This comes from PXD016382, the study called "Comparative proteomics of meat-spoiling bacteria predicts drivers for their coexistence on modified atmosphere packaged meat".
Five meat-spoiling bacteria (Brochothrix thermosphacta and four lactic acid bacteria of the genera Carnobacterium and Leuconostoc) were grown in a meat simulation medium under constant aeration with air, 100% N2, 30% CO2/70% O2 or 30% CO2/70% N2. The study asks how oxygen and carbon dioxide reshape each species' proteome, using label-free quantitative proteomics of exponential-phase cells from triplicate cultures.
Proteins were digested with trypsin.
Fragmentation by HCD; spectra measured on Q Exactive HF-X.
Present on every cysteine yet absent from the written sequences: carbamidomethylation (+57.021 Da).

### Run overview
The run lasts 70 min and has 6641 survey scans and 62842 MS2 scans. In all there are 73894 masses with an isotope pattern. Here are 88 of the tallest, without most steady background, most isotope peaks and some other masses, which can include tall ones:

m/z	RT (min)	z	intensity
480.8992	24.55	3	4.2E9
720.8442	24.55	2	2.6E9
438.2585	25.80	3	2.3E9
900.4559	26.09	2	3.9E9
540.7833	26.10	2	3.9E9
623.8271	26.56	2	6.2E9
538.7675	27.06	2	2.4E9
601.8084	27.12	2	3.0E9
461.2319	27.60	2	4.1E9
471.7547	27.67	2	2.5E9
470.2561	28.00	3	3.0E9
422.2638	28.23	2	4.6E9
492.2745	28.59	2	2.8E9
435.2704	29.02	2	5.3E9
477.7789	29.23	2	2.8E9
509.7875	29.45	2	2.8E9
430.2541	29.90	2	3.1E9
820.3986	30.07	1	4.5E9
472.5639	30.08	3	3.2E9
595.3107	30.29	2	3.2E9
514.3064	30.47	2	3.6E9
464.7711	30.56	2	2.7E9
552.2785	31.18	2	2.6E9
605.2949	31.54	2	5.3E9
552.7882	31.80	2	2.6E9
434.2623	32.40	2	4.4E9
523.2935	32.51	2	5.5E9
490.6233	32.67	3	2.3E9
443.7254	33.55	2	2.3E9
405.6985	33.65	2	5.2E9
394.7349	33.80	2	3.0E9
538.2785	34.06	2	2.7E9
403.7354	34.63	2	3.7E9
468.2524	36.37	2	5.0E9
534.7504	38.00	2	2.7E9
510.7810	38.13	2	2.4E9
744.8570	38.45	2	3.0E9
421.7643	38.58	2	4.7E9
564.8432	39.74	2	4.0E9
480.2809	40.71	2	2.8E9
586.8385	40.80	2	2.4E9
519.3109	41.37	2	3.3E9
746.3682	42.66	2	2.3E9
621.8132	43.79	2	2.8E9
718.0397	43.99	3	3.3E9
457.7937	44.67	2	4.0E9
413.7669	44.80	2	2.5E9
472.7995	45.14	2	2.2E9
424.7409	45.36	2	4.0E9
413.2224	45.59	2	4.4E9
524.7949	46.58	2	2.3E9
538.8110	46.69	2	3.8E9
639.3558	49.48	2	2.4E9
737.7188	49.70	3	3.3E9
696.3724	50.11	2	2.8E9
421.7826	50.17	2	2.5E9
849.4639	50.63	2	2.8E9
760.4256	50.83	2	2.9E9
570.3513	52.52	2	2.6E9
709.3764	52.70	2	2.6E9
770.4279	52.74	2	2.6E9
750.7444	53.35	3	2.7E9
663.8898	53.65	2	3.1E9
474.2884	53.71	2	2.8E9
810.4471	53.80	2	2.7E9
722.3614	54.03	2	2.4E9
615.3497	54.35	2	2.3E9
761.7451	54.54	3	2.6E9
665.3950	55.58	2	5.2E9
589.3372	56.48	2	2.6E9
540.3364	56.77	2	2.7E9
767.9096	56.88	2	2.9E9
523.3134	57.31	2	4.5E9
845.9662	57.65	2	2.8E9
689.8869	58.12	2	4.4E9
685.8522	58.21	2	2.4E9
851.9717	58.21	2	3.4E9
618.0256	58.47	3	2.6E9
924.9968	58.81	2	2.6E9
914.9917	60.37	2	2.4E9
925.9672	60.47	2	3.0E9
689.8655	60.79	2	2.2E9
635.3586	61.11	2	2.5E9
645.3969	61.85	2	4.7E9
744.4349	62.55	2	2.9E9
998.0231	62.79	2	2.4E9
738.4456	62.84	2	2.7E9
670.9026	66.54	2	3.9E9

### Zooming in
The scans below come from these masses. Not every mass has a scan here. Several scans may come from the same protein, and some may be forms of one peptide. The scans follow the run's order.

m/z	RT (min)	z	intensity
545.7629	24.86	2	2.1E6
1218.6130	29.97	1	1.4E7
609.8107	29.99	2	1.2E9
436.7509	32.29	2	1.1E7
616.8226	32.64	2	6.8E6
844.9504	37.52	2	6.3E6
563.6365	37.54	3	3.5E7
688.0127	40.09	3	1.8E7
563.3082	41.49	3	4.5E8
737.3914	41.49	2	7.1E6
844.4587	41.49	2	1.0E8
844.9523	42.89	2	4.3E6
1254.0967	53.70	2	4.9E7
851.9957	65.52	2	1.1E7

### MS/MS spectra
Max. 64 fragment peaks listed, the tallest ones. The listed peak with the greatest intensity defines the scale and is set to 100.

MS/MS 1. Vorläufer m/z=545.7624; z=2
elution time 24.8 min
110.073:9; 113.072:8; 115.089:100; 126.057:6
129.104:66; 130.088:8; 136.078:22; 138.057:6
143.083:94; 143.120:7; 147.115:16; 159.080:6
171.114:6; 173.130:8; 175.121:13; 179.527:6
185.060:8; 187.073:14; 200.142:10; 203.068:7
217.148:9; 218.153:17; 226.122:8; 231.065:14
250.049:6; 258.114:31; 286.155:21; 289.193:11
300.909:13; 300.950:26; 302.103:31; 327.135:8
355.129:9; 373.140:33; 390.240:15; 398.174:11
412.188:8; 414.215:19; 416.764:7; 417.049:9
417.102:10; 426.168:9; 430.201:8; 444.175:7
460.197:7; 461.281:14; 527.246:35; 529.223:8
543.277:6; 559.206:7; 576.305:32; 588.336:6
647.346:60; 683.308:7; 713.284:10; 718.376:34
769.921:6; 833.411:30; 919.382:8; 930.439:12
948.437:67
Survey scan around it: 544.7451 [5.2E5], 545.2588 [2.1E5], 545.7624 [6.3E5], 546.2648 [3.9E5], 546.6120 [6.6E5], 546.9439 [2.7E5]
Interpreted peaks: 218.153 (y2) | 289.193 (y3) | 390.240 (y4) | 461.281 (y5) | 576.305 (y6) | 647.346 (y7) | 718.376 (y8) | 833.411 (y9) | 948.437 (y10) | 143.083 (b2) | 258.114 (b3) | 373.140 (b4) | 444.175 (b5) | 200.142 (y2-H2O) | 930.439 (y10-H2O) | 355.129 (b4-H2O) | 426.168 (b5-H2O) | 115.089 (a2) | 159.080 (internal-AD-CO) | 187.073 (internal-AD) | 203.068 (internal-DD-CO) | 231.065 (internal-DD) | 302.103 (internal-ADD)
Likeliest peptide: AADDAADATAKA, 0.99
From: CAP-Gly protein (RAK27_13375, A0AAW9K871)

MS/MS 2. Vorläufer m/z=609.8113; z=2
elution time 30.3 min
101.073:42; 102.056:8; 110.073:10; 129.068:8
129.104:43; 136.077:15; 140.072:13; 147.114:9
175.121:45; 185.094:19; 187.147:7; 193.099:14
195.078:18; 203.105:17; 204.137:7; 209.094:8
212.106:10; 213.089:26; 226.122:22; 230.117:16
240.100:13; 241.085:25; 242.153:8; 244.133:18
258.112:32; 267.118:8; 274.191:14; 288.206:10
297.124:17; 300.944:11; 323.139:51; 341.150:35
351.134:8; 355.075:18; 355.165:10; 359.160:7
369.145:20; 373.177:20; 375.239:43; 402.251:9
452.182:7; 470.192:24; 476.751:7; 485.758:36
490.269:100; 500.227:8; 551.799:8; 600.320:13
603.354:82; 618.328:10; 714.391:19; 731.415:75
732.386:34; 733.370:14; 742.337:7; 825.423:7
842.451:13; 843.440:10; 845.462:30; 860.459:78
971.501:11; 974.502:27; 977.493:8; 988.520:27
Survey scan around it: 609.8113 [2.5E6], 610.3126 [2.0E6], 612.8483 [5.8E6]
Interpreted peaks: 175.121 (y1) | 274.191 (y2) | 375.239 (y3) | 490.269 (y4) | 603.354 (y5) | 731.415 (y6) | 860.459 (y7) | 988.520 (y8) | 359.160 (b3) | 714.391 (y6-NH3) | 842.451 (y7-H2O) | 843.440 (y7-NH3) | 971.501 (y8-NH3) | 485.758 (y8-H2O++) | 213.089 (b2-H2O) | 341.150 (b3-H2O) | 470.192 (b4-H2O) | 102.056 (a1) | 203.105 (a2) | 212.106 (internal-TQ-H2O) | 230.117 (internal-TQ) | 240.100 (internal-QE-H2O) | 242.153 (internal-QI) | 258.112 (internal-QE) | 101.073 (imm. Q)
Likeliest peptide: ETQEQIDTVR, 0.99
From: CAP-Gly protein (RAK27_13375, A0AAW9K871)
Probable second peptide in the scan: DKEINTDNLR [z=2] - 244.133 (b2) | 288.206 (y2) | 373.177 (b3) | 402.251 (y3) | 618.328 (y5) | 845.462 (y7) | 974.502 (y8)

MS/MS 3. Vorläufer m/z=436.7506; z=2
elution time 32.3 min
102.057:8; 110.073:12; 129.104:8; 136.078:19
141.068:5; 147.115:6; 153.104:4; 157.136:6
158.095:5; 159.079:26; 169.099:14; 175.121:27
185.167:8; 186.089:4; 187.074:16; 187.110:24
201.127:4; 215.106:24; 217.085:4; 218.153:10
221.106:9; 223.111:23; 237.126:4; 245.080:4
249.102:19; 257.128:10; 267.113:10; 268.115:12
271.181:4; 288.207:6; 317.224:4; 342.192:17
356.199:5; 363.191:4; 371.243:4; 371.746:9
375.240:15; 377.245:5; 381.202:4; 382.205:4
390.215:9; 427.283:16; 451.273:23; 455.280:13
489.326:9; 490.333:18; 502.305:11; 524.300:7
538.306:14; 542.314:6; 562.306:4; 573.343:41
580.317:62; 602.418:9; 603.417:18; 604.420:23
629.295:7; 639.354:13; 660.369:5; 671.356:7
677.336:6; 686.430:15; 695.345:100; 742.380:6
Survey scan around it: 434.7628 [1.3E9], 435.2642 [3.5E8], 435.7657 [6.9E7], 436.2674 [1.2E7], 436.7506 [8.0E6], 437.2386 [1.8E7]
Interpreted peaks: 147.115 (y1) | 218.153 (y2) | 317.224 (y3) | 502.305 (y5) | 573.343 (y6) | 686.430 (y7) | 187.074 (b2) | 129.104 (y1-H2O) | 201.127 (y2-NH3) | 159.079 (a2)
Likeliest peptide: DAIANAVAK, 0.99
From: CAP-Gly protein (RAK27_13375, A0AAW9K871)
Probable second peptide in the scan: RGAGISETYTVR [z=3] - 175.121 (y1) | 342.192 (b4) | 375.240 (y3) | 455.280 (b5) | 538.306 (y4) | 542.314 (b6) | 639.354 (y5) | 671.356 (b7)

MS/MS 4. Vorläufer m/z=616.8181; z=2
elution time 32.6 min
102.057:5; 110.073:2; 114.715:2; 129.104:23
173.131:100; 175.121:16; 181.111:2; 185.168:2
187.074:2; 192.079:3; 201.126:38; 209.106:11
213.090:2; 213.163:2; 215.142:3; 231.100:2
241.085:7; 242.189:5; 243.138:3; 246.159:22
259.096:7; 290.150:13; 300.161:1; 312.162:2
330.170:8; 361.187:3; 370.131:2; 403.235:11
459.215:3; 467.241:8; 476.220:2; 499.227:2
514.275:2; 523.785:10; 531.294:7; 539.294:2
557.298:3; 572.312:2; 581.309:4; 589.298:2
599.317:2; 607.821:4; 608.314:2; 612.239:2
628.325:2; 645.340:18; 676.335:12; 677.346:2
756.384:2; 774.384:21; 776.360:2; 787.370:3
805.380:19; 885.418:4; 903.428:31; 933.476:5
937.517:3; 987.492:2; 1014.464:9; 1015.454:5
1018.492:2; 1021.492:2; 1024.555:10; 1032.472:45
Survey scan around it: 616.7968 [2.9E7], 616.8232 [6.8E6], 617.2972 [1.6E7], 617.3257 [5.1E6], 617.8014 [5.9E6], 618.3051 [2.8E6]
Interpreted peaks: 175.121 (y1) | 246.159 (y2) | 361.187 (y3) | 476.220 (y4) | 589.298 (y5) | 676.335 (y6) | 805.380 (y7) | 933.476 (y8) | 467.241 (y8++) | 523.785 (y9++) | 187.074 (b2) | 300.161 (b3) | 557.298 (b5) | 787.370 (y7-H2O) | 539.294 (b5-H2O) | 102.057 (imm. E)
Likeliest peptide: ADLKESIDDAR, 0.99
From: CAP-Gly protein (RAK27_13375, A0AAW9K871)
Probable second peptide in the scan: SLEEENQLDR [z=2] - 201.126 (b2) | 290.150 (y2) | 330.170 (b3) | 403.235 (y3) | 459.215 (b4) | 531.294 (y4) | 645.340 (y5) | 774.384 (y6) | 903.428 (y7) | 1032.472 (y8)

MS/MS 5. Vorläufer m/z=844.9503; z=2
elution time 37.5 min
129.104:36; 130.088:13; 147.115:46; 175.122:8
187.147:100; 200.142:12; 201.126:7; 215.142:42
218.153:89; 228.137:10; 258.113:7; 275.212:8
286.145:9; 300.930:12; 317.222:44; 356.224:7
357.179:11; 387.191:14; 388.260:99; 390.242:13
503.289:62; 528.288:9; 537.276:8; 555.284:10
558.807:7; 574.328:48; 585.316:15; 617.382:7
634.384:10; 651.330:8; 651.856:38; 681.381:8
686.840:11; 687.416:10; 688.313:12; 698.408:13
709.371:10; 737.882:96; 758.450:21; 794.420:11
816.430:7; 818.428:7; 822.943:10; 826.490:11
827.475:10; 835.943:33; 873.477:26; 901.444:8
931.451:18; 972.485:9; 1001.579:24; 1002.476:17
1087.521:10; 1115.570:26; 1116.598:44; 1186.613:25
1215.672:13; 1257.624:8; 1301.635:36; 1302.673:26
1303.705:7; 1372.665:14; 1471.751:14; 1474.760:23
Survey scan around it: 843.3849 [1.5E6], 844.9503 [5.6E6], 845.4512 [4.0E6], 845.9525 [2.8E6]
Relative to scan 3, this peptide measures about 816.40 Da heavier. The peaks in common include that scan's y1, y2 and y3.
Interpreted peaks: 147.115 (y1) | 218.153 (y2) | 317.222 (y3) | 388.260 (y4) | 503.289 (y5) | 574.328 (y6) | 687.416 (y7) | 758.450 (y8) | 873.477 (y9) | 1001.579 (y10) | 1116.598 (y11) | 558.807 (y11++) | 1215.672 (y12) | 651.856 (y13++) | 709.371 (y14++) | 1474.760 (y15) | 737.882 (y15++) | 794.420 (y16++) | 215.142 (b2) | 387.191 (b4) | 816.430 (b8) | 931.451 (b9) | 1002.476 (b10) | 1115.570 (b11) | 1186.613 (b12) | 1301.635 (b13) | 651.330 (b13++) | 1372.665 (b14) | 686.840 (b14++) | 1471.751 (b15) | 129.104 (y1-H2O) | 130.088 (y1-NH3) | 200.142 (y2-H2O) | 201.126 (y2-NH3) | 555.284 (b6-H2O) | 187.147 (a2) | 835.943 (precursor-H2O++) | 258.113 (internal-AN[+0.9840]A) | 286.145 (internal-IGD) | 357.179 (internal-AN[+0.9840]AV)
Likeliest peptide: TIGDSVDKDAIAN[+0.9840]AVAK, 0.99
From: CAP-Gly protein (RAK27_13375, A0AAW9K871)

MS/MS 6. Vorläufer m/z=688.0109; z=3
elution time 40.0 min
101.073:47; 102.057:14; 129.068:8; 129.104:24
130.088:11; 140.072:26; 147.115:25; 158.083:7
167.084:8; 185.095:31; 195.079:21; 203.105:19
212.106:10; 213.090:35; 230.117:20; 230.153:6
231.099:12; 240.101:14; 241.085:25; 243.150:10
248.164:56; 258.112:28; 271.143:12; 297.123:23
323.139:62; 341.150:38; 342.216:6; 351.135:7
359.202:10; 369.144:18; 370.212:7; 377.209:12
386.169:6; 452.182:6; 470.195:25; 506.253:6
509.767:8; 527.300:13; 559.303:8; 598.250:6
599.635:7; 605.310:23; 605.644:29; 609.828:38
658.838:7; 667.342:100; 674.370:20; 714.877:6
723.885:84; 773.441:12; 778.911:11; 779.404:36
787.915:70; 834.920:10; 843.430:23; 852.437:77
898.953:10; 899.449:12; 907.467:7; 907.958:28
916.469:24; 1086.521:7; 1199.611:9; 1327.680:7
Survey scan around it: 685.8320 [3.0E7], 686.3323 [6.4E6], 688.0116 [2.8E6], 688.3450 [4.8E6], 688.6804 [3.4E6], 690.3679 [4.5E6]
Interpreted peaks: 147.115 (y1) | 248.164 (y2) | 377.209 (y3) | 506.253 (y4) | 509.767 (y8++) | 559.303 (y9++) | 609.828 (y10++) | 667.342 (y11++) | 723.885 (y12++) | 787.915 (y13++) | 852.437 (y14++) | 916.469 (y15++) | 231.099 (b2) | 129.104 (y1-H2O) | 130.088 (y1-NH3) | 230.153 (y2-H2O) | 714.877 (y12-H2O++) | 778.911 (y13-H2O++) | 779.404 (y13-NH3++) | 843.430 (y14-H2O++) | 907.467 (y15-H2O++) | 907.958 (y15-NH3++) | 213.090 (b2-H2O) | 341.150 (b3-H2O) | 470.195 (b4-H2O) | 598.250 (b5-H2O) | 102.057 (a1) | 203.105 (a2) | 212.106 (internal-TQ-H2O) | 230.117 (internal-TQ) | 240.101 (internal-QE-H2O) | 258.112 (internal-QE) | 386.169 (internal-QEQ) | 101.073 (imm. Q)
Likeliest peptide: ETQEQIDTVRENLEETK, 0.99
From: CAP-Gly protein (RAK27_13375, A0AAW9K871)

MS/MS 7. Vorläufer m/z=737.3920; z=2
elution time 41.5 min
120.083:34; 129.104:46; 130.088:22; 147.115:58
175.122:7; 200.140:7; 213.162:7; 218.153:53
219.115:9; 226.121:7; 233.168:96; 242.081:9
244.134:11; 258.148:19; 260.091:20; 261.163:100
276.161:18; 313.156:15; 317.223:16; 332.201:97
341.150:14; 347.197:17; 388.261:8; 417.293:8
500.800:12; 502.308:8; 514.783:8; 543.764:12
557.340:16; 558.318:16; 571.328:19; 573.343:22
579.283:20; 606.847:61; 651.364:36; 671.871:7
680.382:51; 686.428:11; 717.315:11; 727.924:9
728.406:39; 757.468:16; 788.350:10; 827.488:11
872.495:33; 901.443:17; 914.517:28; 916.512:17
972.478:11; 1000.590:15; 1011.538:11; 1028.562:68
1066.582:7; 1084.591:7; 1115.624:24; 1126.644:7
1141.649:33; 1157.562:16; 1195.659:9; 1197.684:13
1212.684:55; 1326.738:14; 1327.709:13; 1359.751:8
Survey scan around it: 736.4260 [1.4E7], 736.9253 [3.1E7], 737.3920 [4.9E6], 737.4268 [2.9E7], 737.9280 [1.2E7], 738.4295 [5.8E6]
Against scan 3, this peptide measures about 601.28 Da heavier. Recurring here: that scan's y1, y2, y3, y5, y6 and y7. Moved by the same mass: that scan's b2 to 788.350 (b8 here).
Interpreted peaks: 147.115 (y1) | 218.153 (y2) | 317.223 (y3) | 388.261 (y4) | 502.308 (y5) | 573.343 (y6) | 686.428 (y7) | 757.468 (y8) | 872.495 (y9) | 1000.590 (y10) | 500.800 (y10++) | 1115.624 (y11) | 558.318 (y11++) | 651.364 (y13++) | 260.091 (b3) | 717.315 (b7) | 788.350 (b8) | 901.443 (b9) | 972.478 (b10) | 543.764 (b11++) | 1157.562 (b12) | 579.283 (b12++) | 129.104 (y1-H2O) | 130.088 (y1-NH3) | 200.140 (y2-H2O) | 242.081 (b3-H2O) | 341.150 (b4-H2O)
Likeliest peptide: GDSVDKDAIANAVAK, 0.99
From: CAP-Gly protein (RAK27_13375, A0AAW9K871)

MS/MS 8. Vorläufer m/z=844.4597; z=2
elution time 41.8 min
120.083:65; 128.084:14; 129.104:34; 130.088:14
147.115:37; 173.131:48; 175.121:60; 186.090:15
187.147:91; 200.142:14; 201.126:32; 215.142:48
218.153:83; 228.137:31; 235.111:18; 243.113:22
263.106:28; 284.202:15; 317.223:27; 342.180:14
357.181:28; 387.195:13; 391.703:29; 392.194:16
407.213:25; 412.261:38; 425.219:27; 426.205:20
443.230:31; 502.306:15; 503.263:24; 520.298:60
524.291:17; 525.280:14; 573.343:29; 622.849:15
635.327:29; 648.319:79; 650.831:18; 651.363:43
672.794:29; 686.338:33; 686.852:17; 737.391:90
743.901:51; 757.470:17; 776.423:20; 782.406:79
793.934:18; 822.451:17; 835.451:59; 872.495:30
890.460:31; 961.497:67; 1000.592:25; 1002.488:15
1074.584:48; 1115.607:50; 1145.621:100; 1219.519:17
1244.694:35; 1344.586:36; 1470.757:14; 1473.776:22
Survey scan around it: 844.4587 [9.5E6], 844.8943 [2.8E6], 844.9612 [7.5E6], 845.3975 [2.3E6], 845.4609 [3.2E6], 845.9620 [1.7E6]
Relative to scan 5, this peptide measures about 0.98 Da lighter. Shared peaks include that scan's b2, b4, b10, y1, y2 and y3. Moved by the same mass, divided by the ion's charge: that scan's b13++ to 650.831, b15 to 1470.757, y5 to 502.306, y6 to 573.343, y8 to 757.470.
Interpreted peaks: 147.115 (y1) | 218.153 (y2) | 317.223 (y3) | 502.306 (y5) | 573.343 (y6) | 757.470 (y8) | 872.495 (y9) | 1000.592 (y10) | 651.363 (y13++) | 1473.776 (y15) | 737.391 (y15++) | 793.934 (y16++) | 215.142 (b2) | 387.195 (b4) | 1002.488 (b10) | 650.831 (b13++) | 1470.757 (b15) | 129.104 (y1-H2O) | 130.088 (y1-NH3) | 200.142 (y2-H2O) | 201.126 (y2-NH3) | 187.147 (a2) | 835.451 (precursor-H2O++)
Likeliest peptide: TIGDSVDKDAIANAVAK, 0.99
From: CAP-Gly protein (RAK27_13375, A0AAW9K871)

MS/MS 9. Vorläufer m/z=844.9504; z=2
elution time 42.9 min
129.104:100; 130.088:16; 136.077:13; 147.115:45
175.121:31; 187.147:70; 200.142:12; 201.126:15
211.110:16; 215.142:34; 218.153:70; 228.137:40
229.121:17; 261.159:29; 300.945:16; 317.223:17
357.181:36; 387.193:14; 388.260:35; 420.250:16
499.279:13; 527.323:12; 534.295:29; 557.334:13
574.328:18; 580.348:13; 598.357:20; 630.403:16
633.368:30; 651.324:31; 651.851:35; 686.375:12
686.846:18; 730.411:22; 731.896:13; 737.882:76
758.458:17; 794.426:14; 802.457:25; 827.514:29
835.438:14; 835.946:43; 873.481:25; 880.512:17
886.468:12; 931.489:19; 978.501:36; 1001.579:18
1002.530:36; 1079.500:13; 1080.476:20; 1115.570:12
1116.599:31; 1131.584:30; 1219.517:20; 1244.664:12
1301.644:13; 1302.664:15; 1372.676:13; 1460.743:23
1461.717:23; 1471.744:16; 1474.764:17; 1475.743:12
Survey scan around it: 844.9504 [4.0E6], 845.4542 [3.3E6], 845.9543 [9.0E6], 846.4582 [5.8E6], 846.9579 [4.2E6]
Same precursor as scan 5, but 5 min later. Recurring here: that scan's y8, y9, y10, y11, y13++, y15, y15++ and y16++.
Interpreted peaks: 147.115 (y1) | 218.153 (y2) | 317.223 (y3) | 388.260 (y4) | 574.328 (y6) | 758.458 (y8) | 873.481 (y9) | 1001.579 (y10) | 1116.599 (y11) | 651.851 (y13++) | 1474.764 (y15) | 737.882 (y15++) | 794.426 (y16++) | 215.142 (b2) | 387.193 (b4) | 1115.570 (b11) | 1301.644 (b13) | 651.324 (b13++) | 1372.676 (b14) | 686.846 (b14++) | 1471.744 (b15) | 129.104 (y1-H2O) | 130.088 (y1-NH3) | 200.142 (y2-H2O) | 201.126 (y2-NH3) | 187.147 (a2) | 835.946 (precursor-H2O++) | 357.181 (internal-AN[+0.9840]AV)
Likeliest peptide: TIGDSVDKDAIAN[+0.9840]AVAK, 0.98
From: CAP-Gly protein (RAK27_13375, A0AAW9K871)

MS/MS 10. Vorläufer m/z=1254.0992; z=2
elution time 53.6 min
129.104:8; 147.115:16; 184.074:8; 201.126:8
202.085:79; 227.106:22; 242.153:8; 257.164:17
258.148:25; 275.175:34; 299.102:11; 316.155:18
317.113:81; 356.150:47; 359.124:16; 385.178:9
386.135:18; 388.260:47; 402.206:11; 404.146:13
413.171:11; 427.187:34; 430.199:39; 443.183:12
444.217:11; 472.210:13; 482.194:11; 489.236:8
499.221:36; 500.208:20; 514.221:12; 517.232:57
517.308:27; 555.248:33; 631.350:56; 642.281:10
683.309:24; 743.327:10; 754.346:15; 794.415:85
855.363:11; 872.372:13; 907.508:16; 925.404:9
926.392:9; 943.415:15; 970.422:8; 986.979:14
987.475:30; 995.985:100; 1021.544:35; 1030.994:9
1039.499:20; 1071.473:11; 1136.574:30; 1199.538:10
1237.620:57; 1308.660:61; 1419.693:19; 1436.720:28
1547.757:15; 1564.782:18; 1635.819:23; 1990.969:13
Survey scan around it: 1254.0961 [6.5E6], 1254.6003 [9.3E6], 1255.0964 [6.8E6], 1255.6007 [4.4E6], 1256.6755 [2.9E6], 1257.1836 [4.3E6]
Interpreted peaks: 147.115 (y1) | 275.175 (y2) | 388.260 (y3) | 517.308 (y4) | 631.350 (y5) | 794.415 (y6) | 907.508 (y7) | 1021.544 (y8) | 1136.574 (y9) | 1237.620 (y10) | 1308.660 (y11) | 1436.720 (y12) | 1564.782 (y13) | 1635.819 (y14) | 1990.969 (y17) | 995.985 (y17++) | 1039.499 (y18++) | 202.085 (b2) | 317.113 (b3) | 430.199 (b4) | 517.232 (b5) | 743.327 (b7) | 872.372 (b8) | 943.415 (b9) | 1071.473 (b10) | 1199.538 (b11) | 129.104 (y1-H2O) | 257.164 (y2-H2O) | 258.148 (y2-NH3) | 1419.693 (y12-NH3) | 1547.757 (y13-NH3) | 986.979 (y17-H2O++) | 987.475 (y17-NH3++) | 1030.994 (y18-NH3++) | 184.074 (b2-H2O) | 299.102 (b3-H2O) | 413.171 (b4-NH3) | 499.221 (b5-H2O) | 500.208 (b5-NH3) | 925.404 (b9-H2O) | 926.392 (b9-NH3) | 402.206 (a4) | 489.236 (a5) | 201.126 (internal-LS) | 227.106 (internal-PE) | 242.153 (internal-LQ) | 316.155 (internal-SDL) | 356.150 (internal-PEE) | 427.187 (internal-PEEA) | 443.183 (internal-SPEE) | 444.217 (internal-TDNI) | 555.248 (internal-PEEAQ) | 683.309 (internal-PEEAQQ)
Likeliest peptide: NSDLSPEEAQQATDNIYNELQK, 0.99
From: CAP-Gly protein (RAK27_13375, A0AAW9K871)

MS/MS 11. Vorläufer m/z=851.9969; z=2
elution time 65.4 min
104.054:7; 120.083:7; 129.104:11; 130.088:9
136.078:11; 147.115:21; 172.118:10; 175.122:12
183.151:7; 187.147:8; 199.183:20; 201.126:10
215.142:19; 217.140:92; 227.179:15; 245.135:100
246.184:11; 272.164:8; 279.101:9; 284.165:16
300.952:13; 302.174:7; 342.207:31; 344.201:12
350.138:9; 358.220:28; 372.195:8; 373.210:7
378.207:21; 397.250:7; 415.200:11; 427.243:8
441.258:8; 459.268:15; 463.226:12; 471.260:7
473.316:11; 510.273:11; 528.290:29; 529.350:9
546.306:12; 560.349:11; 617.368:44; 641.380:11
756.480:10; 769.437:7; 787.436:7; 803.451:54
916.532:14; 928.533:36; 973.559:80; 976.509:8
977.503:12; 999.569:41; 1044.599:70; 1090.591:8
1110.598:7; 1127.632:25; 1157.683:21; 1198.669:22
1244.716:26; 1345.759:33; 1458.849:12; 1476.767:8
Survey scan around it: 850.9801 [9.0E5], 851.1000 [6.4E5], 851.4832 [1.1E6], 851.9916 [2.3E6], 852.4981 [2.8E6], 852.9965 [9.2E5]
Interpreted peaks: 147.115 (y1) | 246.184 (y2) | 473.316 (y4) | 560.349 (y5) | 617.368 (y6) | 803.451 (y7) | 916.532 (y8) | 973.559 (y9) | 1044.599 (y10) | 1157.683 (y11) | 1244.716 (y12) | 1345.759 (y13) | 1458.849 (y14) | 245.135 (b2) | 358.220 (b3) | 459.268 (b4) | 546.306 (b5) | 129.104 (y1-H2O) | 130.088 (y1-NH3) | 441.258 (b4-H2O) | 528.290 (b5-H2O) | 641.380 (b6-H2O) | 769.437 (b8-H2O) | 217.140 (a2) | 187.147 (internal-IT-CO) | 199.183 (internal-II-CO) | 201.126 (internal-SL) | 215.142 (internal-IT) | 227.179 (internal-II) | 272.164 (internal-SLA) | 284.165 (internal-ITS-H2O) | 302.174 (internal-ITS) | 372.195 (internal-GSNL) | 373.210 (internal-TSLA) | 104.054 (imm. M)
Likeliest peptide: MIITSLAGLWGSNLVK, 0.99
From: CAP-Gly protein (RAK27_13375, A0AAW9K871)

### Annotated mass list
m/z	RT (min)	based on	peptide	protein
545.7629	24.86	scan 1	AADDAADATAKA	CAP-Gly protein (A0AAW9K871)
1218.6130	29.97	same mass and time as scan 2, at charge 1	ETQEQIDTVR	CAP-Gly protein (A0AAW9K871)
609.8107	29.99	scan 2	ETQEQIDTVR	CAP-Gly protein (A0AAW9K871)
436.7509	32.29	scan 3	DAIANAVAK	CAP-Gly protein (A0AAW9K871)
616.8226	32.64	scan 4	ADLKESIDDAR	CAP-Gly protein (A0AAW9K871)
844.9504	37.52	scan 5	TIGDSVDKDAIAN[+0.9840]AVAK	CAP-Gly protein (A0AAW9K871)
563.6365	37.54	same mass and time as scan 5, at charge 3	TIGDSVDKDAIAN[+0.9840]AVAK	CAP-Gly protein (A0AAW9K871)
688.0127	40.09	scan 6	ETQEQIDTVRENLEETK	CAP-Gly protein (A0AAW9K871)
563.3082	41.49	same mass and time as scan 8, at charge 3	TIGDSVDKDAIANAVAK	CAP-Gly protein (A0AAW9K871)
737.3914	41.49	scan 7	GDSVDKDAIANAVAK	CAP-Gly protein (A0AAW9K871)
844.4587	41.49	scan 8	TIGDSVDKDAIANAVAK	CAP-Gly protein (A0AAW9K871)
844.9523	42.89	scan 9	TIGDSVDKDAIAN[+0.9840]AVAK	CAP-Gly protein (A0AAW9K871)
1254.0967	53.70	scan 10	NSDLSPEEAQQATDNIYNELQK	CAP-Gly protein (A0AAW9K871)
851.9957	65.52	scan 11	MIITSLAGLWGSNLVK	CAP-Gly protein (A0AAW9K871)

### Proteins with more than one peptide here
- Scans 1, 2, 3, 4, 5, 6, 7, 8, 9, 10 and 11: 9 peptides of CAP-Gly protein (RAK27_13375, A0AAW9K871). These scans cover residues 232-270, 274-301, 303-314 and 326-341 of its 349 residues.